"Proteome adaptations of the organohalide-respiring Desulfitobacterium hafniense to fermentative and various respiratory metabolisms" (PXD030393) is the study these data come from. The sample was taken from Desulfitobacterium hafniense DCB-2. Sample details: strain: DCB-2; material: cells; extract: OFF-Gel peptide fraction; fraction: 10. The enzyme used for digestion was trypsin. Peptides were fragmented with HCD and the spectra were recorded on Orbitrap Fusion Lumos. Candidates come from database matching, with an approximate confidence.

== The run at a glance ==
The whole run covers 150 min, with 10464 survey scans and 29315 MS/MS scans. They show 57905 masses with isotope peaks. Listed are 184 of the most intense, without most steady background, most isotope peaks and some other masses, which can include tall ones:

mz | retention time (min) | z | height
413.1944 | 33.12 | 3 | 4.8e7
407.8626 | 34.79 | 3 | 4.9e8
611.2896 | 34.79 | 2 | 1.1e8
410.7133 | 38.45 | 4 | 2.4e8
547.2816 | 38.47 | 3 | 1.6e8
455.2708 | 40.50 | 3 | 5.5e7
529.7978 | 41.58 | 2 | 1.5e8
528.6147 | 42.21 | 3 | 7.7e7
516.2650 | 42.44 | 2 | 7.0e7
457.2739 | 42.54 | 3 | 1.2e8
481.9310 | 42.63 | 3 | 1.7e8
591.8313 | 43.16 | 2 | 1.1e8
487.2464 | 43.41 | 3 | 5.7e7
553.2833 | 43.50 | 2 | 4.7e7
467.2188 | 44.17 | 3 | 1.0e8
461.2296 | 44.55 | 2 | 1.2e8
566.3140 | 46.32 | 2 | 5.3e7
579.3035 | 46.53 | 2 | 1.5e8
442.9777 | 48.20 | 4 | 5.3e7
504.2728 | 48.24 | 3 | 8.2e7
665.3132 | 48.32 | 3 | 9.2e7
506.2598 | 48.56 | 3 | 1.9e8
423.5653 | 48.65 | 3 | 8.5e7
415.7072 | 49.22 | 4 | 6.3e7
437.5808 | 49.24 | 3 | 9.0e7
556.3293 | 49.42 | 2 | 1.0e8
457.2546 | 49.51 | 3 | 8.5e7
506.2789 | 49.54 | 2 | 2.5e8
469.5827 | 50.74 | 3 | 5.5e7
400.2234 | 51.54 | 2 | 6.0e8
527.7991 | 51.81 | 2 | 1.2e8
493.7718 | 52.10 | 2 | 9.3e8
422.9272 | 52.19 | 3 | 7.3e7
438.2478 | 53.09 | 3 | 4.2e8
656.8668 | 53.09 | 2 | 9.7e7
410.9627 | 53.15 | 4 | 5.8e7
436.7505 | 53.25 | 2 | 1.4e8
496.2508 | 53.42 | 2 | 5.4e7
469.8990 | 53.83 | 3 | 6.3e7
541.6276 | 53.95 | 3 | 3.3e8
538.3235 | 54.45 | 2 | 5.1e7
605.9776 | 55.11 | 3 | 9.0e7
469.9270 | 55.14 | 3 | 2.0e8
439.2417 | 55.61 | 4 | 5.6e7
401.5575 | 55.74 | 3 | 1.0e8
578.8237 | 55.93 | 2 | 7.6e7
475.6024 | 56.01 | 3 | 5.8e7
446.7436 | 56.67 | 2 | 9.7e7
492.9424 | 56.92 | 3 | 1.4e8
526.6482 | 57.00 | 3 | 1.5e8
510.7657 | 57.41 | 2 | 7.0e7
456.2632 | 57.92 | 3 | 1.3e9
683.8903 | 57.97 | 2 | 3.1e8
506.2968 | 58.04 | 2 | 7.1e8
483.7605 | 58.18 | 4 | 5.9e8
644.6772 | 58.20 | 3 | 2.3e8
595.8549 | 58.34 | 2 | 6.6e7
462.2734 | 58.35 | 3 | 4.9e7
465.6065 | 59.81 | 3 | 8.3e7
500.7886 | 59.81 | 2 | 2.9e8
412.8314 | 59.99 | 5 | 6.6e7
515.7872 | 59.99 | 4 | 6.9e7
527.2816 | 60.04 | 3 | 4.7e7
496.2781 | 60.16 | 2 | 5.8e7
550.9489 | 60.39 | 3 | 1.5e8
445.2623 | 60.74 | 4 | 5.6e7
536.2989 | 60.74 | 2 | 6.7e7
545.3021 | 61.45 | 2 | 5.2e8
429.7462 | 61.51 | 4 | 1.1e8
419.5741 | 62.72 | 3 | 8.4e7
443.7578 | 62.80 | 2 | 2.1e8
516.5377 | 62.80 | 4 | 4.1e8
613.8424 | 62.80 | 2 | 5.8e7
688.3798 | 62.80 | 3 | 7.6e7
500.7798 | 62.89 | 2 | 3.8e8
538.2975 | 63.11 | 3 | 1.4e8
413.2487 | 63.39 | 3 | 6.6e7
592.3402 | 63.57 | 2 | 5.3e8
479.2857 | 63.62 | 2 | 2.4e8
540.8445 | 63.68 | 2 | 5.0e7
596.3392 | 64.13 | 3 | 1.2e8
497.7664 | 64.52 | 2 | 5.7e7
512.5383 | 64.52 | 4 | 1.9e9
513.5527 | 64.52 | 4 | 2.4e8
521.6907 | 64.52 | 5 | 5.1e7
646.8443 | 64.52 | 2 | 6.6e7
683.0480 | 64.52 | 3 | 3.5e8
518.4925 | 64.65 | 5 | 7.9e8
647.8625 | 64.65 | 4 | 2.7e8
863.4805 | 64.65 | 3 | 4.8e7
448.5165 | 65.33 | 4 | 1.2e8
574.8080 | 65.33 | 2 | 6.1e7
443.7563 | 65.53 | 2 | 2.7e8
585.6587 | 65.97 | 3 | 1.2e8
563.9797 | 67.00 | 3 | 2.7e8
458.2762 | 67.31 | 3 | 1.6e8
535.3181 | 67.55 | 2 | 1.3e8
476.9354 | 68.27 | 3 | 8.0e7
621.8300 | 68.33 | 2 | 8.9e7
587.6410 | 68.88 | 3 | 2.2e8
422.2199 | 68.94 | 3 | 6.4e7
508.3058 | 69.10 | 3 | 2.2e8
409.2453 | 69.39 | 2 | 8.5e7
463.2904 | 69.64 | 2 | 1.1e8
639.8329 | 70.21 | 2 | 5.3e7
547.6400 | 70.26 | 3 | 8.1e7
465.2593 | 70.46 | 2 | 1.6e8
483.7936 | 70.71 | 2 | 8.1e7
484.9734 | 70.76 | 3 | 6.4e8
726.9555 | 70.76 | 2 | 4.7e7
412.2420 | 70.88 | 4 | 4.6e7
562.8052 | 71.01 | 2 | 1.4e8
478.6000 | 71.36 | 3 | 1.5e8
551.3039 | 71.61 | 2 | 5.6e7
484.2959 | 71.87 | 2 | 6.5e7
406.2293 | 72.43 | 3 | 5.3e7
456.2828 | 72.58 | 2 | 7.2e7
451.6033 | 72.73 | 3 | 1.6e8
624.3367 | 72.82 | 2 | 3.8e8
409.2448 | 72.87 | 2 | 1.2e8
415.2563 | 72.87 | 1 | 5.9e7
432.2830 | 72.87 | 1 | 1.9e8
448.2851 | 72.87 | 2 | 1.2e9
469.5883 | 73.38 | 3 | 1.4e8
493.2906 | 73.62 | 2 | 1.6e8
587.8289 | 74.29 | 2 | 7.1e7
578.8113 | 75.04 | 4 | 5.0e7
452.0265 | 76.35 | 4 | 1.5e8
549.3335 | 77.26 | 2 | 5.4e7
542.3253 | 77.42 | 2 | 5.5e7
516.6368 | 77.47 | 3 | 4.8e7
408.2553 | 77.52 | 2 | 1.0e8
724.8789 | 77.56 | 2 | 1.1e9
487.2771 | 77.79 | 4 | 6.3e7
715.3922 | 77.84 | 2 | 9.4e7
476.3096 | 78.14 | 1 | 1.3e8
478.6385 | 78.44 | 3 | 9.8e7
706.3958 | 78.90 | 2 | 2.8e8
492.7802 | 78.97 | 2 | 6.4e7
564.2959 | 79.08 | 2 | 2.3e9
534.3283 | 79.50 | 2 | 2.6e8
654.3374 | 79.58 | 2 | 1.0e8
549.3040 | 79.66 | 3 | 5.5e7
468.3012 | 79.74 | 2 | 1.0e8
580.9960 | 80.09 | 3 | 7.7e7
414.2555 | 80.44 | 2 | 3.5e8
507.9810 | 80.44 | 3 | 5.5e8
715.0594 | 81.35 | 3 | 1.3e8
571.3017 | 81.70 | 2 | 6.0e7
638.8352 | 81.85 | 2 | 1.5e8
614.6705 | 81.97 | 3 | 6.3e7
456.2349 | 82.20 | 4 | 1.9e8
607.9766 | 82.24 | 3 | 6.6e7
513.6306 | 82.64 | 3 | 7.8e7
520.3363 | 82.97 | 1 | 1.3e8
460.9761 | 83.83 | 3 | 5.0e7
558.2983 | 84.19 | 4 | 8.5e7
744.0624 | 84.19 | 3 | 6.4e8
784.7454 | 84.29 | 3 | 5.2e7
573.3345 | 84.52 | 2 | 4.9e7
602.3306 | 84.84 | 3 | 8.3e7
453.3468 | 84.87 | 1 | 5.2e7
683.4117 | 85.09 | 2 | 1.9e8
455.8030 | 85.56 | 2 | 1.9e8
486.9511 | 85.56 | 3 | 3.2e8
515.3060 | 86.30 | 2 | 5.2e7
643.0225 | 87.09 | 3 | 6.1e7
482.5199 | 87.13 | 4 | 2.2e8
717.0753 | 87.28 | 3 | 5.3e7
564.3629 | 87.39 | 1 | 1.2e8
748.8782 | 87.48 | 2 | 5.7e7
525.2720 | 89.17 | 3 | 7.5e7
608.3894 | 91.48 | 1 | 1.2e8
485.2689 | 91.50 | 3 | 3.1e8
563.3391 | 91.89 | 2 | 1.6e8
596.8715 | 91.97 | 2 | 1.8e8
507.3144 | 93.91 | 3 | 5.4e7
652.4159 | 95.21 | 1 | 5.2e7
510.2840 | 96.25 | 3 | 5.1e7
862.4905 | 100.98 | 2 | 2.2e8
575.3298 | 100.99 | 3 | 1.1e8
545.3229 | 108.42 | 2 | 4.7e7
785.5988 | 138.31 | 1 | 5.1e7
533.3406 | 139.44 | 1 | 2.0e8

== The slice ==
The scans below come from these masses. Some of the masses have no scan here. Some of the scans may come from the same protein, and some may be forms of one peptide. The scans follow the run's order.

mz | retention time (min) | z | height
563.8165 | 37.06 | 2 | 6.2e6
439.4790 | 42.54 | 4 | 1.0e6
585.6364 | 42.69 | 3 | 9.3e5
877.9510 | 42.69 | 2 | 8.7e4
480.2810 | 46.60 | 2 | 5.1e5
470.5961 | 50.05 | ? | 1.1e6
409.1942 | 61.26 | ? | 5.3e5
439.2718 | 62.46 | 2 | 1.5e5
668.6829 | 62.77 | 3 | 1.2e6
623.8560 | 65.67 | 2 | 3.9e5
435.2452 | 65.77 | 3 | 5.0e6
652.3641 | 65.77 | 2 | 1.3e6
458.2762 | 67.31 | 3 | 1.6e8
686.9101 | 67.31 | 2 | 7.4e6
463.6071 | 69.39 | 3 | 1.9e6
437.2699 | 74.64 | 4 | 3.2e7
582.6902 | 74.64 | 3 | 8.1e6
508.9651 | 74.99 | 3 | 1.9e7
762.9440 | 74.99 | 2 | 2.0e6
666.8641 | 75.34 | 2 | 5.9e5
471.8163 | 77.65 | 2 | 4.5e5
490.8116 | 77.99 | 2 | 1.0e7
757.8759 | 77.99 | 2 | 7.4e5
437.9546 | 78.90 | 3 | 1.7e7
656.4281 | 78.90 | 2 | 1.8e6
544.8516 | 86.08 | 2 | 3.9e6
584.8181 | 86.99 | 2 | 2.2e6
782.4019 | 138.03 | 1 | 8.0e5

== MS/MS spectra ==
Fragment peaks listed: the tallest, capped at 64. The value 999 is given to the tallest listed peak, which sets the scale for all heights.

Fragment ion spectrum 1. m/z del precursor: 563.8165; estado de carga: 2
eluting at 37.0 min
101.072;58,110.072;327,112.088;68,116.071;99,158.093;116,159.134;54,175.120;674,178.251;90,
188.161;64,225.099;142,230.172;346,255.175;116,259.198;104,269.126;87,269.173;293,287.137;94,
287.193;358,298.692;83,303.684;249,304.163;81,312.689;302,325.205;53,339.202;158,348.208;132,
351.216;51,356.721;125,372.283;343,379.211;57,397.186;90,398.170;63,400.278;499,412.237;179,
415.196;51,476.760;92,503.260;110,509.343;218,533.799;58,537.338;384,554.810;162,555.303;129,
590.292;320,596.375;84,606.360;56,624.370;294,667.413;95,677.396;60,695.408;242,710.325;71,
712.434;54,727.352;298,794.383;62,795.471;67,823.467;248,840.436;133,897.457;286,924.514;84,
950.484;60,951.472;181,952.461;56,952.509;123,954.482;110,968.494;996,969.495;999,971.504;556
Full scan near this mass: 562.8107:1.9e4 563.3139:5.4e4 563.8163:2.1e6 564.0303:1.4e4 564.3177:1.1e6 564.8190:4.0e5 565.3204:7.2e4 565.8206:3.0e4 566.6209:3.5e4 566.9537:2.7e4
Fragment annotation: 175.120 y(1) | 400.278 b(2) | 537.338 b(3) | 287.193 b(1) | 230.172 tag ion | 372.283 a(2) | 110.072 imm. H | 590.292 y(5) | 312.689 b(4)(2+) | 727.352 y(6) | 624.370 b(4) | 303.684 b(4)-H2O(2+) | 823.467 b(6) | 695.408 b(5) | 509.343 a(3) | 412.237 b(6)(2+) | 554.810 p-H2O(2+) | 339.202 b(5)-H2O(2+) | 225.099 int(HS) | 840.436 y(7) | 348.208 b(5)(2+) | 555.303 p-NH3(2+) | 952.509 b(7) | 158.093 y(1)-NH3 | 503.260 y(4) | 259.198 a(1) | 667.413 a(5) | 287.137 y(2)-NH3 | 476.760 b(7)(2+) | 924.514 a(7) | 596.375 a(4) | 304.163 y(2) | 710.325 y(6)-NH3 | 112.088 imm. R-NH3 | 795.471 a(6) | 677.396 b(5)-H2O | 101.072 imm. Q | 606.360 b(4)-H2O | 415.196 y(3)-NH3
Suggested sequence: (+229.16)-GLHSAQER (99%)
Source protein: Large ribosomal subunit assembly factor BipA (bipA, B8FWE0)

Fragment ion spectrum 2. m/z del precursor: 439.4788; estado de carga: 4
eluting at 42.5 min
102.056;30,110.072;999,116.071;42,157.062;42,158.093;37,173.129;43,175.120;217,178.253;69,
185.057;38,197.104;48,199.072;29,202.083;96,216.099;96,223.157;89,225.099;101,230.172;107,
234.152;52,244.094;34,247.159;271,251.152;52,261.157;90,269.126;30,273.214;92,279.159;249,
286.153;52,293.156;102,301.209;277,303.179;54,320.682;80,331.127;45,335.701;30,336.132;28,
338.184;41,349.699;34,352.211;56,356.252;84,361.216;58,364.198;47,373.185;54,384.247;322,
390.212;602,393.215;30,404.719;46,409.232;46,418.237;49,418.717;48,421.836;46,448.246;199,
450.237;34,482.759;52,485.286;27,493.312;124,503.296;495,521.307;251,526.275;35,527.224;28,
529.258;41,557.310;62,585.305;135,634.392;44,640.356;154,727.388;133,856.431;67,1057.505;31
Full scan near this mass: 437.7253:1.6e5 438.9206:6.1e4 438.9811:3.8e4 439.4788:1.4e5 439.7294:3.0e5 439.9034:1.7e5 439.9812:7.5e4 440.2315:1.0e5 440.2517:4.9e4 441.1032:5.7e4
Fragment annotation: 110.072 imm. H | 390.212 y(3) | 503.296 y(4) | 384.247 b(2)-CH4SO | 301.209 b(1) | 521.307 b(3)-CH4SO | 175.120 y(1) | 448.246 b(2) | 640.356 y(5) | 585.305 b(3) | 727.388 y(6) | 230.172 tag ion | 293.156 b(3)(2+) | 225.099 int(SH) | 202.083 int(SN) | 216.099 int(SQ) | 273.214 a(1) | 223.157 int(HL-CO) | 320.682 y(5)(2+) | 856.431 y(7) | 557.310 a(3) | 303.179 y(2) | 373.185 y(3)-NH3 | 251.152 int(HL) | 197.104 int(SH-CO) | 364.198 y(6)(2+) | 331.127 int(SNE) | 634.392 b(4)-CH4SO | 529.258 y(9)(2+) | 338.184 int(HLS) | 158.093 y(1)-NH3 | 244.094 int(NE) | 450.237 b(6)(2+) | 349.699 b(4)(2+) | 1057.505 y(9) | 102.056 imm. E | 393.215 b(5)(2+) | 485.286 y(4)-H2O
Suggested sequence: (+229.16)-AM(+15.99)HLSNESHISQR (99%)
Source protein: Sigma54 specific transcriptional regulator, Fis family (Dhaf_3047, B8G009)

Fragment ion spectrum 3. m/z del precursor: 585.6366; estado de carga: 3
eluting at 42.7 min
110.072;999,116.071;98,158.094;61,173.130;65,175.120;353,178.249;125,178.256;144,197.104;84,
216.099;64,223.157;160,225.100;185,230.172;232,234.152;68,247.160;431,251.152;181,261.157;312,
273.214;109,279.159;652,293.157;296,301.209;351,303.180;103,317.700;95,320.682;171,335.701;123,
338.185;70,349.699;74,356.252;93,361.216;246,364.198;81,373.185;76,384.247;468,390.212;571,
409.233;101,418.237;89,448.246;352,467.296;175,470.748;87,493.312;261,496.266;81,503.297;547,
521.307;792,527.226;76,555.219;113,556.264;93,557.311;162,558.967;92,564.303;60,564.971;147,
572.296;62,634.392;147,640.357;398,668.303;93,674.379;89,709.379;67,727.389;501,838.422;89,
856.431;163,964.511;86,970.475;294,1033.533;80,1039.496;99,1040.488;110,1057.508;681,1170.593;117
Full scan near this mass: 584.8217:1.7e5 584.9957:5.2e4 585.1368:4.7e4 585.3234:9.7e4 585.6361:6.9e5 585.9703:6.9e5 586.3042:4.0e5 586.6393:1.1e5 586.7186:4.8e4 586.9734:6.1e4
Same neutral mass as scan 2, at another charge and at about the same time. Recurring here: that scan's y(3), y(4), y(5), y(5)(2+), y(6), y(6)(2+), y(7) and y(9).
Fragment annotation: 110.072 imm. H | 521.307 b(3)-CH4SO | 1057.508 y(9) | 390.212 y(3) | 503.297 y(4) | 727.389 y(6) | 384.247 b(2)-CH4SO | 640.357 y(5) | 175.120 y(1) | 448.246 b(2) | 301.209 b(1) | 293.157 b(3)(2+) | 970.475 y(8) | 230.172 tag ion | 225.100 int(SH) | 251.152 int(HL) | 320.682 y(5)(2+) | 856.431 y(7) | 557.311 a(3) | 223.157 int(HL-CO) | 634.392 b(4)-CH4SO | 1170.593 y(10) | 1040.488 y(9)-NH3 | 273.214 a(1) | 303.180 y(2) | 1039.496 y(9)-H2O | 838.422 y(7)-H2O | 964.511 b(7)-CH4SO | 197.104 int(SH-CO) | 364.198 y(6)(2+) | 373.185 y(3)-NH3 | 349.699 b(4)(2+) | 338.185 int(HLS) | 709.379 y(6)-H2O | 216.099 int(SQ) | 158.094 y(1)-NH3 | 564.303 p-CH4SO(3+)
Suggested sequence: (+229.16)-AM(+15.99)HLSNESHISQR (99%)
Source protein: Sigma54 specific transcriptional regulator, Fis family (Dhaf_3047, B8G009)

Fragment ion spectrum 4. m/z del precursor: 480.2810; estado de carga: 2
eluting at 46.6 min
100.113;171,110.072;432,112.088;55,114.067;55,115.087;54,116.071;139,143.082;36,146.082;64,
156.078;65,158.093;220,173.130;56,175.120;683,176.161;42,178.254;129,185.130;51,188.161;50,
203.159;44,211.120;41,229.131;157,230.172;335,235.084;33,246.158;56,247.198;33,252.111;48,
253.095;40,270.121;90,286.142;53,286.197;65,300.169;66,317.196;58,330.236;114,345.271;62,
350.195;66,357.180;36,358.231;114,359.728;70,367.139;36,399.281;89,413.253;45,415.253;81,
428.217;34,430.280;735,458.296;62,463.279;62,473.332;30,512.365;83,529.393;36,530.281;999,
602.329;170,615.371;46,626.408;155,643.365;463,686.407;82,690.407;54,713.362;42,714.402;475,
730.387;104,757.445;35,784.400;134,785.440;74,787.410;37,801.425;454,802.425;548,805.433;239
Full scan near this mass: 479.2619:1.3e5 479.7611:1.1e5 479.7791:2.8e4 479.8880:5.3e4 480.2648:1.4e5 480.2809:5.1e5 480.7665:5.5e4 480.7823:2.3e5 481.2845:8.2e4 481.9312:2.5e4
Fragment annotation: 530.281 b(3) | 430.280 y(4) | 175.120 y(1) | 714.402 b(5) | 643.365 b(4) | 230.172 tag ion | 158.093 y(1)-NH3 | 602.329 y(6) | 229.131 y(2)-NH3 | 358.231 b(1) | 330.236 a(1) | 686.407 a(5) | 415.253 b(2) | 785.440 b(6) | 300.169 y(3)-NH3 | 317.196 y(3) | 246.158 y(2) | 112.088 imm. R-NH3 | 115.087 int(AA-CO) | 286.142 int(GDL) | 185.130 int(LA) | 615.371 a(4) | 413.253 y(4)-NH3 | 143.082 int(AA) | 357.180 int(GDLA) | 757.445 a(6)
Suggested sequence: (+229.16)-QGDLAAR (99%)
Source protein: Large ribosomal subunit protein bL17 (rplQ, B8G1Z5)

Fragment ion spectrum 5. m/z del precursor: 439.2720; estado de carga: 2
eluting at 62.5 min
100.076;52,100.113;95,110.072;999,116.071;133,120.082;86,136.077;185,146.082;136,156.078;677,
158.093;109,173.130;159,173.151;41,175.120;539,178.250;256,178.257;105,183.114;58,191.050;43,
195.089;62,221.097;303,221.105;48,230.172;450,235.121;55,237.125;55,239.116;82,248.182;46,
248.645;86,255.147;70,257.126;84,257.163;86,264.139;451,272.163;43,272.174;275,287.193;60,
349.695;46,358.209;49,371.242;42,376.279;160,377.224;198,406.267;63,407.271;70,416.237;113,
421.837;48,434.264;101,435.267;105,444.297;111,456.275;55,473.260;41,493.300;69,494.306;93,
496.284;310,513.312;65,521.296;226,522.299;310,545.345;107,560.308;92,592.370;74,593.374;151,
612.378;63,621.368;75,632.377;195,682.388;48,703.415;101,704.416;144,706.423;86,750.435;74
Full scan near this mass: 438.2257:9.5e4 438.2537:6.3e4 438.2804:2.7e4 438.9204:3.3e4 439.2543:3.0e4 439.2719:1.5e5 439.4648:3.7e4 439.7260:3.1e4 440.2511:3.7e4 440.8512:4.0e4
Fragment annotation: no assignments
Suggested sequence: unidentified

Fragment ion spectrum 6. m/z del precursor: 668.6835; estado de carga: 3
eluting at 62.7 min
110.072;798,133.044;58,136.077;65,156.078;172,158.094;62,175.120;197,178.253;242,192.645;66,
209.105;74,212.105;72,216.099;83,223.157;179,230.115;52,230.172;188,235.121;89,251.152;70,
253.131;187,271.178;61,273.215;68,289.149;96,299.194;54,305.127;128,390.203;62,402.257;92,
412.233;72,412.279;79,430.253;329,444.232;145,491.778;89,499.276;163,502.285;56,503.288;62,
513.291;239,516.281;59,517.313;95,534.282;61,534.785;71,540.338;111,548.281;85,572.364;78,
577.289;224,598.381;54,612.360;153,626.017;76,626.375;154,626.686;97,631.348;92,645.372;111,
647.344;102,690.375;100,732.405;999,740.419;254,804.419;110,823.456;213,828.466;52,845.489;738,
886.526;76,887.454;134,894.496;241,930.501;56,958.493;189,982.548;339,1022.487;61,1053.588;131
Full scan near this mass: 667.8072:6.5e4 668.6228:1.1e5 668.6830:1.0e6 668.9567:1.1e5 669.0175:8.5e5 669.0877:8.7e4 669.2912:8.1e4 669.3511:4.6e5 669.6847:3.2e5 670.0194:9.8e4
Fragment annotation: 732.405 y(6) | 110.072 imm. H | 845.489 y(7) | 982.548 y(8) | 430.253 b(2) | 740.419 b(5)-CH4SO | 513.291 b(3)-CH4SO | 577.289 b(3) | 175.120 y(1) | 958.493 b(7)-CH4SO | 230.172 tag ion | 223.157 int(HI-CO) | 626.375 b(4)-CH4SO | 887.454 b(6)-CH4SO | 1053.588 y(9) | 645.372 y(5) | 804.419 b(5) | 690.375 b(4) | 517.313 y(4) | 402.257 a(2) | 491.778 y(8)(2+) | 216.099 int(SQ) | 209.105 int(AH) | 212.105 int(QT-H2O) | 251.152 int(HI) | 273.215 a(1) | 158.094 y(1)-NH3 | 271.178 y(2)-NH3 | 1022.487 b(7) | 230.115 int(QT) | 828.466 y(7)-NH3
Suggested sequence: (+229.16)-AEM(+15.99)INM(+15.99)AHISQTQIR (99%)
Source protein: Large ribosomal subunit assembly factor BipA (bipA, B8FWE0)

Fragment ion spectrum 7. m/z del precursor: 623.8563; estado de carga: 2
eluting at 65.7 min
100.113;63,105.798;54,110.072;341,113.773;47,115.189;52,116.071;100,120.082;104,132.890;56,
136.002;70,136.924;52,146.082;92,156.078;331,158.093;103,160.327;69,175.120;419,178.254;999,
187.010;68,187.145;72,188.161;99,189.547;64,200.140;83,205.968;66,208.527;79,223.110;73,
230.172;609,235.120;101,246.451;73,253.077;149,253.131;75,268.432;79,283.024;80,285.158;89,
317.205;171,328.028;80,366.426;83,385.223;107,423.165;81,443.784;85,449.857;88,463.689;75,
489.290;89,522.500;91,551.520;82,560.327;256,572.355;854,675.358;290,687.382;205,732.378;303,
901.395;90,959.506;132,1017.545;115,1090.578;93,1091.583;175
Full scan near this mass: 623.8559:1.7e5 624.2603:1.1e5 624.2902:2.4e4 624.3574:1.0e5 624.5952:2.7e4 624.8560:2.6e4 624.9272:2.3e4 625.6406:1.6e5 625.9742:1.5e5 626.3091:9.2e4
Fragment annotation: 572.355 y(5) | 230.172 tag ion | 175.120 y(1) | 732.378 b(6) | 675.358 b(5) | 560.327 b(4) | 687.382 y(6) | 317.205 b(1) | 959.506 b(8) | 385.223 y(3)-NH3 | 158.093 y(1)-NH3 | 285.158 int(GLN) | 489.290 b(3)
Suggested sequence: (+229.16)-STAAN(+0.98)GLNLR (99%)
Source protein: N-acetylmuramoyl-L-alanine amidase (Dhaf_2674, B8FW88)

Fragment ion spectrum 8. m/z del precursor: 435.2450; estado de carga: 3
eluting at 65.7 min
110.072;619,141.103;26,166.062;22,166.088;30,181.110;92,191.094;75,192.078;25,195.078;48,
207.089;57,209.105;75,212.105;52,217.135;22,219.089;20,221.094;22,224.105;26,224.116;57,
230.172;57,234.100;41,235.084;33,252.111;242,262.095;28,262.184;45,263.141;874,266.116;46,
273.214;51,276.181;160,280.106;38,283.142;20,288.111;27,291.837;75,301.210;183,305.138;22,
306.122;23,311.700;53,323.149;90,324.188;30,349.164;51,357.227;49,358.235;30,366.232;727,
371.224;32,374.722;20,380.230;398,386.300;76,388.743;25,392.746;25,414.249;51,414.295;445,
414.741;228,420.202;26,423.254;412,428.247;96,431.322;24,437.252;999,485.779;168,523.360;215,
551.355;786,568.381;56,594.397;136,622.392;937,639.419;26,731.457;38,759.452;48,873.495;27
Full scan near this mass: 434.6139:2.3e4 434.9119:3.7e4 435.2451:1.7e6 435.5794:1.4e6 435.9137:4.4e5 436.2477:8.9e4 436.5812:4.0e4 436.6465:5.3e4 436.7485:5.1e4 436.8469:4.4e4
Fragment annotation: 437.252 b(6)(2+) | 622.392 b(4) | 263.141 y(2) | 551.355 b(3) | 110.072 imm. H | 414.295 b(2) | 380.230 b(5)(2+) | 252.111 int(HN) | 523.360 a(3) | 301.210 b(1) | 485.779 b(7)(2+) | 276.181 b(3)(2+) | 594.397 a(4) | 428.247 b(6)-H2O(2+) | 181.110 int(HA-CO) | 323.149 int(AHN) | 386.300 a(2) | 209.105 int(HA) | 230.172 tag ion | 224.116 int(HN-CO) | 311.700 b(4)(2+) | 212.105 int(NP) | 273.214 a(1) | 349.164 int(HNP) | 759.452 b(5) | 731.457 a(5) | 371.224 b(5)-H2O(2+) | 166.088 y(1) | 873.495 b(6) | 420.202 int(AHNP) | 283.142 int(NPA)
Suggested sequence: (+229.16)-ALHAHNPAPF (99%)
Source protein: aminodeoxychorismate synthase (Dhaf_4443, B8FVP6)

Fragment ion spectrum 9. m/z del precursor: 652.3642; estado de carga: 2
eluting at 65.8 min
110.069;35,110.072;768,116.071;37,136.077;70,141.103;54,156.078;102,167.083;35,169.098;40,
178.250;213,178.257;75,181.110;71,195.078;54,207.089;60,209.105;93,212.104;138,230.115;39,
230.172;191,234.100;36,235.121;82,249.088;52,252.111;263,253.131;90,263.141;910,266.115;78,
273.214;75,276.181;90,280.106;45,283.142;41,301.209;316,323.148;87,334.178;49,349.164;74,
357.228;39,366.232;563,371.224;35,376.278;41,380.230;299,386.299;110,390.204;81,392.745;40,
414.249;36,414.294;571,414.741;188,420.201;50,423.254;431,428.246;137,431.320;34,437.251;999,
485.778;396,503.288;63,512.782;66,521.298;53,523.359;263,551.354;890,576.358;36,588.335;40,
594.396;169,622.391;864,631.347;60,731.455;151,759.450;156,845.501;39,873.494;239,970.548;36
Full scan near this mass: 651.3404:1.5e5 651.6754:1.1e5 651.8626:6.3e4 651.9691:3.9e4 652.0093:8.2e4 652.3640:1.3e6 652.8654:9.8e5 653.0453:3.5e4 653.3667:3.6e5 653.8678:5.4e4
The same neutral mass as scan 8, at another charge and at about the same time. Shared peaks include scan 8's b(3), b(4), b(5), b(5)(2+), b(6), b(6)(2+), b(7)(2+) and y(2).
Fragment annotation: 437.251 b(6)(2+) | 263.141 y(2) | 551.354 b(3) | 622.391 b(4) | 110.072 imm. H | 414.294 b(2) | 485.778 b(7)(2+) | 301.209 b(1) | 380.230 b(5)(2+) | 523.359 a(3) | 252.111 int(HN) | 873.494 b(6) | 230.172 tag ion | 594.396 a(4) | 759.450 b(5) | 731.455 a(5) | 212.104 int(NP) | 428.246 b(6)-H2O(2+) | 386.299 a(2) | 209.105 int(HA) | 323.148 int(AHN) | 273.214 a(1) | 349.164 int(HNP) | 181.110 int(HA-CO) | 512.782 b(8)-NH3(2+) | 141.103 int(PA-CO) | 521.298 b(8)(2+) | 420.201 int(AHNP) | 334.178 y(3) | 283.142 int(NPA) | 169.098 int(PA) | 845.501 a(6) | 970.548 b(7) | 371.224 b(5)-H2O(2+)
Suggested sequence: (+229.16)-ALHAHNPAPF (99%)
Source protein: aminodeoxychorismate synthase (Dhaf_4443, B8FVP6)

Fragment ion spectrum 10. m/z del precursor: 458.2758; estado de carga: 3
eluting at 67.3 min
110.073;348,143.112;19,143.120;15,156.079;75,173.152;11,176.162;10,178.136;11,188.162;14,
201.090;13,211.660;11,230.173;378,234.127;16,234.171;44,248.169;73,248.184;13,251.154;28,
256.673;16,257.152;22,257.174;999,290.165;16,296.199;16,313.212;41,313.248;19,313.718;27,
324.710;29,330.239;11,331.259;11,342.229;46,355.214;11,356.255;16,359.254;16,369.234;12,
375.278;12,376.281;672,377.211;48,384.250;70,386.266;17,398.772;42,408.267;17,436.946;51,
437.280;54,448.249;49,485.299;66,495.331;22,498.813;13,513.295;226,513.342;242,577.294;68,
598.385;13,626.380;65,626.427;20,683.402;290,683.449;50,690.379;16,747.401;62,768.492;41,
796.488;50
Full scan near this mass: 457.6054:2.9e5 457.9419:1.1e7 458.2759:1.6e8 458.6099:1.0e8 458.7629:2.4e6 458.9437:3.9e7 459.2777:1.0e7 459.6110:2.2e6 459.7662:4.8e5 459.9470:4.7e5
Fragment annotation: 257.174 y(2)(2+) | 376.281 y(1) | 230.173 tag ion | 110.073 imm. H | 683.402 b(5)-CH4SO | 513.342 y(2) | 513.295 b(3)-CH4SO | 384.250 b(2)-CH4SO | 577.294 b(3) | 626.380 b(4)-CH4SO | 747.401 b(5) | 437.280 p-CH4SO(3+) iso1 | 436.946 p-CH4SO(3+) | 796.488 b(6)-CH4SO | 683.449 y(4) | 448.249 b(2) | 377.211 b(1) | 342.229 y(4)(2+) | 398.772 y(5)(2+) | 251.154 int(LH) | 313.718 y(3)(2+) | 495.331 y(2)-H2O | 626.427 y(3) | 359.254 y(1)-NH3 | 690.379 b(4) | 498.813 y(7)(2+) | 201.090 int(AE)
Suggested sequence: (+229.16)-M(+15.99)AELGLHK(+229.16) (99%)
Source protein: Asparagine--tRNA ligase (asnS, Q24MK1)

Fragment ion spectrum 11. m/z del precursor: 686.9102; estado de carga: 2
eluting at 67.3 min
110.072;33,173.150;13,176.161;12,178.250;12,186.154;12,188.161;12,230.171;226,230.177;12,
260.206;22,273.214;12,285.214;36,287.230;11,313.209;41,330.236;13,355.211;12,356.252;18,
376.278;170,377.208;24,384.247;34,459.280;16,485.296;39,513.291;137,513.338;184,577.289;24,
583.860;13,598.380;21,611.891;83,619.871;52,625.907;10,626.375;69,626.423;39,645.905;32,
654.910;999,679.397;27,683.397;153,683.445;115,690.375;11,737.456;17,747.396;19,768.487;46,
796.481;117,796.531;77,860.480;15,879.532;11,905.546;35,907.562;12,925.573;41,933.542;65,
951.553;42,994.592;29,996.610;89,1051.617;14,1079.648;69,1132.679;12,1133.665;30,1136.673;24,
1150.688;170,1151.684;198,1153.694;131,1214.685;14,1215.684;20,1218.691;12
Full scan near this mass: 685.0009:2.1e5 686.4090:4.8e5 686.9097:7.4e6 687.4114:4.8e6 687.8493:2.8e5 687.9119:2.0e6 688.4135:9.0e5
The same neutral mass as scan 10, in a different charge state and at about the same time. Recurring here: that scan's b(1), b(3), b(4), b(5), y(1), y(2), y(3) and y(4).
Fragment annotation: 654.910 p-CH4SO(2+) | 230.171 tag ion | 513.338 y(2) | 376.278 y(1) | 683.397 b(5)-CH4SO | 513.291 b(3)-CH4SO | 796.481 b(6)-CH4SO | 683.445 y(4) | 996.610 y(7) | 796.531 y(5) | 626.375 b(4)-CH4SO | 933.542 b(7)-CH4SO | 925.573 y(6) | 626.423 y(3) | 384.247 b(2)-CH4SO | 110.072 imm. H | 577.289 b(3) | 377.208 b(1) | 747.396 b(5) | 860.480 b(6) | 907.562 y(6)-H2O | 690.375 b(4)
Suggested sequence: (+229.16)-M(+15.99)AELGLHK(+229.16) (99%)
Source protein: Asparagine--tRNA ligase (asnS, Q24MK1)

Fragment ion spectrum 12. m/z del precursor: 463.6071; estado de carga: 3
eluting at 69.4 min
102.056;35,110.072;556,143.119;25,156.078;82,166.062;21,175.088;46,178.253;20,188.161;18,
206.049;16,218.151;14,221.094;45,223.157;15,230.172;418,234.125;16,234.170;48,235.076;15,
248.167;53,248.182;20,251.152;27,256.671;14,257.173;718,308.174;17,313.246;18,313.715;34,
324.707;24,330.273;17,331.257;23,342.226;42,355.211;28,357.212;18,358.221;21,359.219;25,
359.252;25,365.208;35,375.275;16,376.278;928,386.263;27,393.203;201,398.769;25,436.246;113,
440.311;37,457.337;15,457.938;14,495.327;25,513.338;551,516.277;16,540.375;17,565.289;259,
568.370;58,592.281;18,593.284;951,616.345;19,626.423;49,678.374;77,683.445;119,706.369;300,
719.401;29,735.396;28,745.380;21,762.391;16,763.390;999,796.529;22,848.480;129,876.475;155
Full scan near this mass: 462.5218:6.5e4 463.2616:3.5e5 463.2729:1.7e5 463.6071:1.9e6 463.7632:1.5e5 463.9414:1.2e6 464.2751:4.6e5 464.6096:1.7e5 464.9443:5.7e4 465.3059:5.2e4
Compared with scan 11, the neutral mass is about 15.99 Da heavier. The peaks in common include scan 11's y(1), y(2), y(3), y(4) and y(5). Shifted by that mass: that scan's b(1) to 393.203, b(3) to 593.284, b(4) to 706.369, b(5) to 763.390, b(6) to 876.475.
Fragment annotation: 763.390 b(5) | 593.284 b(3) | 376.278 y(1) | 257.173 y(2)(2+) | 110.072 imm. H | 513.338 y(2) | 230.172 tag ion | 706.369 b(4) | 565.289 a(3) | 393.203 b(1) | 876.475 b(6) | 848.480 a(6) | 683.445 y(4) | 436.246 a(2) | 678.374 a(4) | 626.423 y(3) | 342.226 y(4)(2+) | 102.056 imm. E | 365.208 a(1) | 313.715 y(3)(2+) | 735.396 a(5) | 251.152 int(LH) | 359.252 y(1)-NH3 | 398.769 y(5)(2+) | 495.327 y(2)-H2O | 796.529 y(5) | 745.380 b(5)-H2O | 308.174 int(GLH) | 223.157 int(LH-CO)
Suggested sequence: (+229.16)-M(+31.99)AELGLHK(+229.16) (90%)
Source protein: Asparagine--tRNA ligase (asnS, Q24MK1)

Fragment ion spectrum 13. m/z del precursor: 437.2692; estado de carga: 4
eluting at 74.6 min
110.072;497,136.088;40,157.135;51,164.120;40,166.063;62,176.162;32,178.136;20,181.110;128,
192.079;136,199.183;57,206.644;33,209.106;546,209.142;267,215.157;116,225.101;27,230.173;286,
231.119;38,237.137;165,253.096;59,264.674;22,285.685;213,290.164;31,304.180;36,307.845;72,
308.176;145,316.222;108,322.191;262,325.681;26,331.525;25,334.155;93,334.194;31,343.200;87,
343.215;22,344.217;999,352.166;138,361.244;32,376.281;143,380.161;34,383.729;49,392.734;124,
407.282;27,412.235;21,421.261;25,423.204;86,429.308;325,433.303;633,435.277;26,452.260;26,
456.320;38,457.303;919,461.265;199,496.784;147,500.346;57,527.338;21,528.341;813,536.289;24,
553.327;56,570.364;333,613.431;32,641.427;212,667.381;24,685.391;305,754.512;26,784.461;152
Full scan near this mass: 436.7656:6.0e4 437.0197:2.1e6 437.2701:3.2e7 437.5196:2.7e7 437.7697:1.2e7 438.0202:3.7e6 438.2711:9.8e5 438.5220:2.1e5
Fragment annotation: 344.217 b(1) | 457.303 b(2) | 528.341 b(3) | 433.303 y(2) | 209.106 int(AH) | 110.072 imm. H | 570.364 y(3) | 429.308 a(2) | 685.391 y(4) | 230.173 tag ion | 209.142 int(HV-CO) | 322.191 int(IAH) | 285.685 y(3)(2+) | 641.427 b(4) | 461.265 y(6)(2+) | 237.137 int(HV) | 784.461 y(5) | 496.784 y(7)(2+) | 308.176 int(AHV) | 376.281 y(1) | 352.166 int(HVD) | 181.110 int(AH-CO) | 392.734 y(5)(2+) | 316.222 a(1) | 343.200 y(4)(2+) | 423.204 int(AHVD) | 307.845 y(6)(3+) | 253.096 int(DH) | 500.346 a(3) | 553.327 y(8)(2+) | 383.729 y(5)-H2O(2+) | 613.431 a(4) | 334.194 y(4)-H2O(2+) | 225.101 int(DH-CO) | 754.512 b(5) | 435.277 int(IIAH) | 452.260 y(6)-H2O(2+) | 421.261 int(IAHV) | 331.525 y(7)(3+) | 667.381 y(4)-H2O
Suggested sequence: (+229.16)-NIAIIAHVDHGK(+229.16) (99%)
Source protein: Large ribosomal subunit assembly factor BipA (bipA, B8FWE0)

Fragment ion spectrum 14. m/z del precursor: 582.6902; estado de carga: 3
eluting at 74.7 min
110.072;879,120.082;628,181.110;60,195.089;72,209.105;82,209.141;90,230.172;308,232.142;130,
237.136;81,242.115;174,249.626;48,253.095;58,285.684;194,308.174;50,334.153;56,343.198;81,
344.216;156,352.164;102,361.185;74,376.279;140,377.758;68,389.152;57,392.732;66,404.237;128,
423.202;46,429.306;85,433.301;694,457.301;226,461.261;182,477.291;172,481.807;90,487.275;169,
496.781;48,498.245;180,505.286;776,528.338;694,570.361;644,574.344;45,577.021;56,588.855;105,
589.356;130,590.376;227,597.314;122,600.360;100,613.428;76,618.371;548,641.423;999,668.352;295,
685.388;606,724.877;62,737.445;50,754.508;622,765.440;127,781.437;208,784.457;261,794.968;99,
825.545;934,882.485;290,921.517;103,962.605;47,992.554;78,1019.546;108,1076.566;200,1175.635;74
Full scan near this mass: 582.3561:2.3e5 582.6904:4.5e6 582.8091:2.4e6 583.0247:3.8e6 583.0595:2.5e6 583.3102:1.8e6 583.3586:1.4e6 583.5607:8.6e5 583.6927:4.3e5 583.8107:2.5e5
The same neutral mass as scan 13, at another charge and at about the same time. The peaks in common include that scan's y(3), y(3)(2+), y(4), y(4)(2+), y(5), y(5)(2+), y(6)(2+) and y(7)(2+).
Fragment annotation: 641.423 b(4) | 825.545 b(6) | 110.072 imm. H | 433.301 y(2) | 528.338 b(3) | 570.361 y(3) | 754.508 b(5) | 685.388 y(4) | 230.172 tag ion | 784.457 y(5) | 457.301 b(2) | 285.684 y(3)(2+) | 461.261 y(6)(2+) | 344.216 b(1) | 376.279 y(1) | 589.356 b(9)(2+) iso1 | 588.855 b(9)(2+) | 921.517 y(6) | 352.164 int(HVD) | 481.807 b(7)(2+) | 209.141 int(HV-CO) | 429.306 a(2) | 209.105 int(AH) | 237.136 int(HV) | 343.198 y(4)(2+) | 992.554 y(7) | 613.428 a(4) | 195.089 int(HG) | 392.732 y(5)(2+) | 181.110 int(AH-CO) | 253.095 int(DH) | 308.174 int(AHV) | 496.781 y(7)(2+) | 962.605 b(7) | 423.202 int(AHVD)
Suggested sequence: (+229.16)-NIAIIAHVDHGK(+229.16) (99%)
Source protein: Large ribosomal subunit assembly factor BipA (bipA, B8FWE0)

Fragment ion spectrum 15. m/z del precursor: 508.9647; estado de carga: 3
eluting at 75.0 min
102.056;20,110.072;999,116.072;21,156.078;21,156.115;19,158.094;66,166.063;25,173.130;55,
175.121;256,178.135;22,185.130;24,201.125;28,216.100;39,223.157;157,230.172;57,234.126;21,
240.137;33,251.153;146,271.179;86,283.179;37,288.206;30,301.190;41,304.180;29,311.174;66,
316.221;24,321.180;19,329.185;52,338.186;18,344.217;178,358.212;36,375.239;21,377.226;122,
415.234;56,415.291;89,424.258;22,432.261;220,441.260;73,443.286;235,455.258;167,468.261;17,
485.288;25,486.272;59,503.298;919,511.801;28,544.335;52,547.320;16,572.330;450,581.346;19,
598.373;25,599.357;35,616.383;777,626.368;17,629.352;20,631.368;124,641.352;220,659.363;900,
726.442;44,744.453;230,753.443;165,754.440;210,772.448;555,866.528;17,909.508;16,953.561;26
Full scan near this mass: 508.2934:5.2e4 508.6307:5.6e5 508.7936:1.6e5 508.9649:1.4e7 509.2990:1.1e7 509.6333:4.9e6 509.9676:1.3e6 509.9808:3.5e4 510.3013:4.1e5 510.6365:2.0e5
Fragment annotation: 110.072 imm. H | 503.298 y(5) | 659.363 b(4) | 616.383 y(6) | 772.448 b(5) | 572.330 b(3) | 175.121 y(1) | 443.286 b(2) | 744.453 a(5) | 641.352 b(4)-H2O | 432.261 y(4) | 754.440 b(5)-H2O | 344.217 b(1) | 455.258 b(6)(2+) | 753.443 y(7) | 223.157 int(LH-CO) | 251.153 int(LH) | 631.368 a(4) | 377.226 y(7)(2+) | 415.291 a(2) | 271.179 y(2)-NH3 | 158.094 y(1)-NH3 | 486.272 y(5)-NH3 | 230.172 tag ion | 415.234 y(4)-NH3 | 173.130 int(SL-CO) | 329.185 int(LAGS) | 544.335 a(3) | 216.100 int(AGS) | 358.212 y(3)-NH3 | 599.357 y(6)-NH3 | 288.206 y(2) | 511.801 b(7)(2+) | 201.125 int(SL) | 953.561 y(9) | 485.288 y(5)-H2O | 598.373 y(6)-H2O | 185.130 int(LA) | 316.221 a(1) | 375.239 y(3) | 102.056 imm. E | 338.186 int(SLH) | 866.528 y(8) | 547.320 b(8)(2+) | 909.508 b(6)
Suggested sequence: (+229.16)-NVESLHLAGSIR (99%)
Source protein: N-acetylmuramoyl-L-alanine amidase (Dhaf_2674, B8FW88)

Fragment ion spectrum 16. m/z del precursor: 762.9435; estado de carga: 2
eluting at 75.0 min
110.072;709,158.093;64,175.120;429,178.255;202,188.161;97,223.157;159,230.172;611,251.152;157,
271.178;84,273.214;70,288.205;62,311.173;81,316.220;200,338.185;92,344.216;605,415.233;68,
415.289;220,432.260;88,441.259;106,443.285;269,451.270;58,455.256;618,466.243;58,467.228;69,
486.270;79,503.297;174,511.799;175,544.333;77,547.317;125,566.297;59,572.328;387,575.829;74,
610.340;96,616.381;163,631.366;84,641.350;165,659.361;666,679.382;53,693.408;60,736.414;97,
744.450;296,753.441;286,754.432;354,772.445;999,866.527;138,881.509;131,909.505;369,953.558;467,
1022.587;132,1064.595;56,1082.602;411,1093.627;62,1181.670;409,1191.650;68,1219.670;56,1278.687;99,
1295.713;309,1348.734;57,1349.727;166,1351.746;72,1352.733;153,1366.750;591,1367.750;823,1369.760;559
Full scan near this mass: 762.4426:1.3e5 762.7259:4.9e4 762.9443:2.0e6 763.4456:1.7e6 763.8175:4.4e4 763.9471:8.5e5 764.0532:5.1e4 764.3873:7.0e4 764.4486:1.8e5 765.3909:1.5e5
Same neutral mass as scan 15, at another charge and at about the same time. Shared peaks include scan 15's y(1), y(2), y(4), y(5), y(6), y(7), y(8) and y(9).
Fragment annotation: 772.445 b(5) | 110.072 imm. H | 659.361 b(4) | 455.256 b(6)(2+) | 230.172 tag ion | 344.216 b(1) | 953.558 y(9) | 175.120 y(1) | 1082.602 y(10) | 1181.670 y(11) | 572.328 b(3) | 909.505 b(6) | 754.432 p-NH3(2+) | 744.450 a(5) | 753.441 y(7) | 443.285 b(2) | 415.289 a(2) | 316.220 a(1) | 511.799 b(7)(2+) | 503.297 y(5) | 641.350 b(4)-H2O | 616.381 y(6) | 223.157 int(LH-CO) | 251.152 int(LH) | 866.527 y(8) | 1022.587 b(7) | 881.509 a(6) | 547.317 b(8)(2+) | 736.414 y(7)-NH3 | 610.340 b(10)-H2O(2+) | 338.185 int(SLH) | 432.260 y(4) | 631.366 a(4) | 271.178 y(2)-NH3 | 486.270 y(5)-NH3 | 544.333 a(3) | 575.829 b(9)(2+) | 467.228 int(ESLH) | 415.233 y(4)-NH3 | 158.093 y(1)-NH3 | 1093.627 b(8) | 288.205 y(2) | 451.270 int(SLHL) | 1219.670 b(10)-H2O | 1064.595 y(10)-H2O
Suggested sequence: (+229.16)-NVESLHLAGSIR (99%)
Source protein: N-acetylmuramoyl-L-alanine amidase (Dhaf_2674, B8FW88)

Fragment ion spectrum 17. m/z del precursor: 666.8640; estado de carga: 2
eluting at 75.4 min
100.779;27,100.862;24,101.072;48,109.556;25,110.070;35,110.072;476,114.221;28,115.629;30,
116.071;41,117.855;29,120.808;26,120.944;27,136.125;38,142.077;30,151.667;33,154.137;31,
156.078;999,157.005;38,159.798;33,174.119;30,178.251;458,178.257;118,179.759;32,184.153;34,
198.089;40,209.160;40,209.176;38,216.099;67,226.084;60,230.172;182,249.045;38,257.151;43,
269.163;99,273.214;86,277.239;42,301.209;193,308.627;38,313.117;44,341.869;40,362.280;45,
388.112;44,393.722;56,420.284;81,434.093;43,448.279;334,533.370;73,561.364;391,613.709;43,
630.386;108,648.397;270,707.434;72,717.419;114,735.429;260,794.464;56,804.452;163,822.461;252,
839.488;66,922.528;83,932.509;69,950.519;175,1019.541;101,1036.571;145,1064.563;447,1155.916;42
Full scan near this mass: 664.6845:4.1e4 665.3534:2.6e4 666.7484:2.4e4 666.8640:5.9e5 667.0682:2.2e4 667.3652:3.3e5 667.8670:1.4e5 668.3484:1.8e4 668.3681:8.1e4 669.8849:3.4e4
Fragment annotation: 156.078 y(1) | 110.072 imm. H | 1064.563 b(8) | 561.364 b(3) | 448.279 b(2) | 648.397 b(4) | 735.429 b(5) | 822.461 b(6) | 301.209 b(1) | 230.172 tag ion | 950.519 b(7) | 804.452 b(6)-H2O | 1036.571 a(8) | 717.419 b(5)-H2O | 630.386 b(4)-H2O | 269.163 y(2) | 273.214 a(1) | 922.528 a(7) | 420.284 a(2) | 533.370 a(3) | 707.434 a(5) | 932.509 b(7)-H2O | 216.099 int(SQ) | 794.464 a(6) | 101.072 imm. Q | 198.089 int(SQ-H2O)
Suggested sequence: (+229.16)-AFLSSSQNIH (99%)
Source protein: Sigma54 specific transcriptional regulator, Fis family (Dhaf_3047, B8G009)

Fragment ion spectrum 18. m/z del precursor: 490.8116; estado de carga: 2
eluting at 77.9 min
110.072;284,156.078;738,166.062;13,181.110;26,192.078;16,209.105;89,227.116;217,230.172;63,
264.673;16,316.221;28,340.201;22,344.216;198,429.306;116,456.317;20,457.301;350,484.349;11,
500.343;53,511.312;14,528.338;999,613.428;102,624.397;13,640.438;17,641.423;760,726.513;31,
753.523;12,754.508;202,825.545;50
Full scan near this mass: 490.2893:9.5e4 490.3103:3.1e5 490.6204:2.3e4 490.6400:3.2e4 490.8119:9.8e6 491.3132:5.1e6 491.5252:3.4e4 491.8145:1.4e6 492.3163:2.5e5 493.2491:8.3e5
Relative to scan 13, the neutral mass is about 765.44 Da lighter. Shared peaks include scan 13's b(1), b(2), b(3), b(4) and b(5).
Fragment annotation: 528.338 b(3) | 641.423 b(4) | 156.078 y(1) | 457.301 b(2) | 110.072 imm. H | 227.116 y(2) | 754.508 b(5) | 344.216 b(1) | 429.306 a(2) | 613.428 a(4) | 209.105 y(2)-H2O | 230.172 tag ion | 500.343 a(3) | 825.545 b(6) | 726.513 a(5) | 316.221 a(1) | 340.201 y(3) | 511.312 b(3)-NH3 | 624.397 b(4)-NH3
Suggested sequence: (+229.16)-NIAIIAH (99%)
Source protein: Large ribosomal subunit assembly factor BipA (bipA, B8FWE0)

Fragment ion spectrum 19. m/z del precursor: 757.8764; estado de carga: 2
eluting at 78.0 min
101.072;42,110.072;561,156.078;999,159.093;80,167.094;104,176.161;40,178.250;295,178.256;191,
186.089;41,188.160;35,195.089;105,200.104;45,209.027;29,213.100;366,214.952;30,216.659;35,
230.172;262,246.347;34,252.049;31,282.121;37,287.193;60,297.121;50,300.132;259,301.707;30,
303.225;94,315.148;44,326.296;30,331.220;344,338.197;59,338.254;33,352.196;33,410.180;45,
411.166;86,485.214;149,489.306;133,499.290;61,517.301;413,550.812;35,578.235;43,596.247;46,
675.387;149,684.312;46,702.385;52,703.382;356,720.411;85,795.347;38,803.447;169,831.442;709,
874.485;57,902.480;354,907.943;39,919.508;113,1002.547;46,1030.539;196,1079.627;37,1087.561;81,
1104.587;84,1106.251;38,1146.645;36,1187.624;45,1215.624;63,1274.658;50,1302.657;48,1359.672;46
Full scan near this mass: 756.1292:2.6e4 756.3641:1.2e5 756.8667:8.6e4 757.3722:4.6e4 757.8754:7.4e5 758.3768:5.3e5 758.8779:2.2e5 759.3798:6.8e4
Fragment annotation: 156.078 y(1) | 831.442 b(4) | 110.072 imm. H | 517.301 b(2) | 213.100 y(2) | 703.382 b(3) | 902.480 b(5) | 331.220 b(1) | 230.172 tag ion | 300.132 y(3) | 1030.539 b(6) | 803.447 a(4) | 485.214 y(5) | 675.387 a(3) | 489.306 a(2) | 195.089 y(2)-H2O | 303.225 a(1) | 411.166 y(4)-NH3 | 1087.561 b(7) | 159.093 imm. W | 1215.624 b(8) | 499.290 b(2)-H2O | 874.485 a(5) | 1274.658 a(9) | 1302.657 b(9) | 684.312 y(7) | 1002.547 a(6) | 1359.672 b(10) | 596.247 y(6)-NH3 | 200.104 int(QA) | 410.180 y(4)-H2O | 1187.624 a(8) | 315.148 int(WQ) | 101.072 imm. Q | 186.089 int(QG) | 795.347 y(8)-NH3 | 282.121 y(3)-H2O
Suggested sequence: (+229.16)-TWWQAQGQSGH (99%)
Source protein: aminodeoxychorismate synthase (Dhaf_4443, B8FVP6)

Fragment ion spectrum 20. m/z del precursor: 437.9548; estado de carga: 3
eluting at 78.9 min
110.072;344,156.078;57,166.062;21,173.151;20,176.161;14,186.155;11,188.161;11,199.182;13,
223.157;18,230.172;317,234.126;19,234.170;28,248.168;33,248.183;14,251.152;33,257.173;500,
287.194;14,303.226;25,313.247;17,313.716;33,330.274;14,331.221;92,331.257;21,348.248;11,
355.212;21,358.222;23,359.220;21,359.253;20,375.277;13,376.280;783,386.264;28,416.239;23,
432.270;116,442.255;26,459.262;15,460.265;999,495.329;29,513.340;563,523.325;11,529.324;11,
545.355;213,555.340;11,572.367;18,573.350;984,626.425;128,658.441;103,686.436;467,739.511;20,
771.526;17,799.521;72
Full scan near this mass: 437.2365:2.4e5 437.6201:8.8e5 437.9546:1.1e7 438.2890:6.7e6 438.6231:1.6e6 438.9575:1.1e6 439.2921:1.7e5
Fragment annotation: 460.265 b(2) | 573.350 b(3) | 376.280 y(1) | 513.340 y(2) | 257.173 y(2)(2+) | 686.436 b(4) | 110.072 imm. H | 230.172 tag ion | 545.355 a(3) | 626.425 y(3) | 432.270 a(2) | 658.441 a(4) | 331.221 b(1) | 799.521 b(5) | 251.152 int(LH) | 313.716 y(3)(2+) | 495.329 y(2)-H2O | 442.255 b(2)-H2O | 303.226 a(1) | 739.511 y(4) | 359.253 y(1)-NH3 | 223.157 int(LH-CO) | 771.526 a(5) | 555.340 b(3)-H2O
Suggested sequence: (+229.16)-TELLLHK(+229.16) (99%)
Source protein: Putative ATP-dependent helicase (Dhaf_4009, B8FT03)

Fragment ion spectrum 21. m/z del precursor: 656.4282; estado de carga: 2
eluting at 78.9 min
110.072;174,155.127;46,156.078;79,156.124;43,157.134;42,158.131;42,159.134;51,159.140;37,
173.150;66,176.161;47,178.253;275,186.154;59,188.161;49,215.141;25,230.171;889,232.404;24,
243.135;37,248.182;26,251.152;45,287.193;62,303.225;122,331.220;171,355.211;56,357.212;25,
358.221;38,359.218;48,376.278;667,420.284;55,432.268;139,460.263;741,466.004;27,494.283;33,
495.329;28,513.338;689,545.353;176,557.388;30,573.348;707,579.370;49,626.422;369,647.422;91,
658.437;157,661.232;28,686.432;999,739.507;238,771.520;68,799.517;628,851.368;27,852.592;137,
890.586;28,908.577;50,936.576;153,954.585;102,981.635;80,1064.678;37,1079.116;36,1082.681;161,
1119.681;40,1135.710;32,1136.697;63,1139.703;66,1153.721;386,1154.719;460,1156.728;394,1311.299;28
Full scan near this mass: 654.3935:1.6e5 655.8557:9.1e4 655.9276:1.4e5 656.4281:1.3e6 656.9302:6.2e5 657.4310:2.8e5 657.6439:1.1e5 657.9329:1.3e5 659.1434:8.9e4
Same neutral mass as scan 20, in a different charge state and at about the same time. Recurring here: scan 20's b(2), b(3), b(4), b(5), y(1), y(2), y(3) and y(4).
Fragment annotation: 686.432 b(4) | 230.171 tag ion | 460.263 b(2) | 573.348 b(3) | 513.338 y(2) | 376.278 y(1) | 799.517 b(5) | 626.422 y(3) | 739.507 y(4) | 545.353 a(3) | 110.072 imm. H | 331.220 b(1) | 658.437 a(4) | 936.576 b(6) | 432.268 a(2) | 852.592 y(5) | 303.225 a(1) | 647.422 p-H2O(2+) | 981.635 y(6) | 771.520 a(5) | 908.577 a(6) | 251.152 int(LH) | 243.135 int(EL) | 495.329 y(2)-H2O | 215.141 int(EL-CO)
Suggested sequence: (+229.16)-TELLLHK(+229.16) (99%)
Source protein: Putative ATP-dependent helicase (Dhaf_4009, B8FT03)

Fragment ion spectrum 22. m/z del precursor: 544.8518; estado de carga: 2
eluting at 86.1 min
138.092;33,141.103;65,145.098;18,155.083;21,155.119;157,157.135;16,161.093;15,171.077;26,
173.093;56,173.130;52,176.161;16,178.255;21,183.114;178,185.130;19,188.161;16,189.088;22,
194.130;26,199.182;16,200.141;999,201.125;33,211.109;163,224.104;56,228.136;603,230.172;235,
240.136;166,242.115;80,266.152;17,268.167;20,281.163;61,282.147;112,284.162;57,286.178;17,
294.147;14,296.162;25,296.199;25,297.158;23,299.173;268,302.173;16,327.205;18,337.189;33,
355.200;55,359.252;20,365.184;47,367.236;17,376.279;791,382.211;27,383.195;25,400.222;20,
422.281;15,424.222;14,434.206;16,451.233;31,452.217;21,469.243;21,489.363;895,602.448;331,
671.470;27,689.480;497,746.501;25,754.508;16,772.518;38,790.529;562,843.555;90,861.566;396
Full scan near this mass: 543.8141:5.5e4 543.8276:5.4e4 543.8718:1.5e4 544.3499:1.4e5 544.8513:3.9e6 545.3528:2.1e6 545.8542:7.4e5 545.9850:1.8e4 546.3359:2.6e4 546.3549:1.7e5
Fragment annotation: 200.141 a(2) | 489.363 y(2) | 376.279 y(1) | 228.136 b(2) | 790.529 y(5) | 689.480 y(4) | 861.566 y(6) | 602.448 y(3) | 299.173 b(3) | 230.172 tag ion | 183.114 int(SL-H2O) | 211.109 b(2)-NH3 | 282.147 b(3)-NH3 | 843.555 y(6)-H2O | 281.163 b(3)-H2O | 284.162 int(TSL-H2O) | 173.093 int(AT) | 173.130 int(SL-CO) | 772.518 y(5)-H2O | 201.125 int(SL) | 382.211 b(4)-H2O | 671.470 y(4)-H2O | 171.077 int(TS-H2O) | 383.195 b(4)-NH3 | 189.088 int(TS) | 469.243 b(5)-H2O | 155.083 int(AT-H2O) | 359.252 y(1)-NH3 | 400.222 b(4) | 268.167 int(LAT-H2O) | 185.130 int(LA) | 145.098 int(AT-CO) | 286.178 int(LAT) | 302.173 int(TSL) | 157.135 int(LA-CO) | 161.093 int(TS-CO) | 422.281 y(6)-H2O(2+)
Suggested sequence: NLATSLLK(+229.16) (99%)
Source protein: Large ribosomal subunit protein bL17 (rplQ, B8G1Z5)

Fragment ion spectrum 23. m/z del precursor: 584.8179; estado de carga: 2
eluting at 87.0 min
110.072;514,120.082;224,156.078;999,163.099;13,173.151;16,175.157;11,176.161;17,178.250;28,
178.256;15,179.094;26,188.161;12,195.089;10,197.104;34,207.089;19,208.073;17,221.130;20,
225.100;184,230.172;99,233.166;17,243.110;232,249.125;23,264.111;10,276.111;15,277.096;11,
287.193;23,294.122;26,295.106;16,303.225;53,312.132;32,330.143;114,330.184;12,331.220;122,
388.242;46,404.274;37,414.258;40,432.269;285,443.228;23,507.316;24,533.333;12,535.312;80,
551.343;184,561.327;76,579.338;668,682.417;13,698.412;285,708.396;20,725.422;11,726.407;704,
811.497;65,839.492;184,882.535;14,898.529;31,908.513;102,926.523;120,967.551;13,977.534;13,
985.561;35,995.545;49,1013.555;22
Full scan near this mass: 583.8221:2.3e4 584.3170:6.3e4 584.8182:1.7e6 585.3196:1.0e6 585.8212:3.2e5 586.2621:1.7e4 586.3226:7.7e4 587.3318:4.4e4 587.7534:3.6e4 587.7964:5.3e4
Fragment annotation: 156.078 y(1) | 726.407 b(4) | 579.338 b(3) | 110.072 imm. H | 698.412 a(4) | 432.269 b(2) | 243.110 y(2) | 120.082 imm. F | 551.343 a(3) | 225.100 y(2)-H2O | 839.492 b(5) | 331.220 b(1) | 926.523 b(6) | 330.143 y(3) | 908.513 b(6)-H2O | 230.172 tag ion | 561.327 b(3)-H2O | 811.497 a(5) | 303.225 a(1) | 995.545 b(7)-H2O | 414.258 b(2)-H2O | 404.274 a(2) | 985.561 a(7) | 312.132 y(3)-H2O | 898.529 a(6) | 443.228 y(4) | 249.125 int(TF) | 1013.555 b(7) | 708.396 b(4)-H2O | 221.130 int(TF-CO)
Suggested sequence: (+229.16)-TTFFISSH (99%)
Source protein: ABC transporter related (Dhaf_2922, B8FYM2)

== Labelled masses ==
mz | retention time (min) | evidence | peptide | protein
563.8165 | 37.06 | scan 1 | (+229.16)-GLHSAQER | bipA
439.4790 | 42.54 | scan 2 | (+229.16)-AM(+15.99)HLSNESHISQR | Sigma54 specific transcriptional regulator, Fis family (B8G009)
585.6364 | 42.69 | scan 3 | (+229.16)-AM(+15.99)HLSNESHISQR | Sigma54 specific transcriptional regulator, Fis family (B8G009)
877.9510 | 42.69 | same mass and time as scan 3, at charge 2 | (+229.16)-AM(+15.99)HLSNESHISQR | Sigma54 specific transcriptional regulator, Fis family (B8G009)
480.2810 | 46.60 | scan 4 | (+229.16)-QGDLAAR | rplQ
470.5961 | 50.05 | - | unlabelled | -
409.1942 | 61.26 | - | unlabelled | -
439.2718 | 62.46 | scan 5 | unlabelled | -
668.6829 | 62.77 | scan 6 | (+229.16)-AEM(+15.99)INM(+15.99)AHISQTQIR | bipA
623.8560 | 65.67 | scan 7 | (+229.16)-STAAN(+0.98)GLNLR | N-acetylmuramoyl-L-alanine amidase (B8FW88)
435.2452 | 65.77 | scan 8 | (+229.16)-ALHAHNPAPF | aminodeoxychorismate synthase (B8FVP6)
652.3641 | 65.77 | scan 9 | (+229.16)-ALHAHNPAPF | aminodeoxychorismate synthase (B8FVP6)
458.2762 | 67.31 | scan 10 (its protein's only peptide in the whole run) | (+229.16)-M(+15.99)AELGLHK(+229.16) | asnS (rests on one peptide)
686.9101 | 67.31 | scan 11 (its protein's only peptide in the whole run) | (+229.16)-M(+15.99)AELGLHK(+229.16) | asnS (rests on one peptide)
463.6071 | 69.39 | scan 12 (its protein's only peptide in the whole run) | (+229.16)-M(+31.99)AELGLHK(+229.16) | asnS (rests on one peptide)
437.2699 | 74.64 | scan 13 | (+229.16)-NIAIIAHVDHGK(+229.16) | bipA
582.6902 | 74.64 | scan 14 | (+229.16)-NIAIIAHVDHGK(+229.16) | bipA
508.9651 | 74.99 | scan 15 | (+229.16)-NVESLHLAGSIR | N-acetylmuramoyl-L-alanine amidase (B8FW88)
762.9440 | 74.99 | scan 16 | (+229.16)-NVESLHLAGSIR | N-acetylmuramoyl-L-alanine amidase (B8FW88)
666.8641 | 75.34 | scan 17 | (+229.16)-AFLSSSQNIH | Sigma54 specific transcriptional regulator, Fis family (B8G009)
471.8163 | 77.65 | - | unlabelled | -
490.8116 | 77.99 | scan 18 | (+229.16)-NIAIIAH | bipA
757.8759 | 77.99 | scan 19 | (+229.16)-TWWQAQGQSGH | aminodeoxychorismate synthase (B8FVP6)
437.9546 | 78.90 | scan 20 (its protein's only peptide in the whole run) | (+229.16)-TELLLHK(+229.16) | Putative ATP-dependent helicase (B8FT03) (rests on one peptide)
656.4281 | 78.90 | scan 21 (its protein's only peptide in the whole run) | (+229.16)-TELLLHK(+229.16) | Putative ATP-dependent helicase (B8FT03) (rests on one peptide)
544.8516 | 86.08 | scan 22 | NLATSLLK(+229.16) | rplQ
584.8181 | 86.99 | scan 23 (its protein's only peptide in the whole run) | (+229.16)-TTFFISSH | ABC transporter related (B8FYM2) (rests on one peptide)
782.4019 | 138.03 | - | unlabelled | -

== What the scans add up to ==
- Scans 1, 6, 13, 14 and 18: 4 peptides of Large ribosomal subunit assembly factor BipA (bipA, B8FWE0). These scans cover residues 8-19, 425-439 and 500-507 of its 610 residues.
- Scans 2, 3 and 17: 2 peptides of Sigma54 specific transcriptional regulator, Fis family (Dhaf_3047, B8G009). These scans cover residues 128-137 and 219-231 of its 299 residues.
- Scans 4 and 22: 2 peptides of Large ribosomal subunit protein bL17 (rplQ, B8G1Z5). These scans cover residues 19-26 and 53-59 of its 112 residues.
- Scans 7, 15 and 16: 2 peptides of N-acetylmuramoyl-L-alanine amidase (Dhaf_2674, B8FW88). These scans cover residues 482-491 and 775-786 of its 860 residues.
- Scans 8, 9 and 19: 2 peptides of aminodeoxychorismate synthase (Dhaf_4443, B8FVP6). These scans cover residues 190-200 and 495-504 of its 721 residues.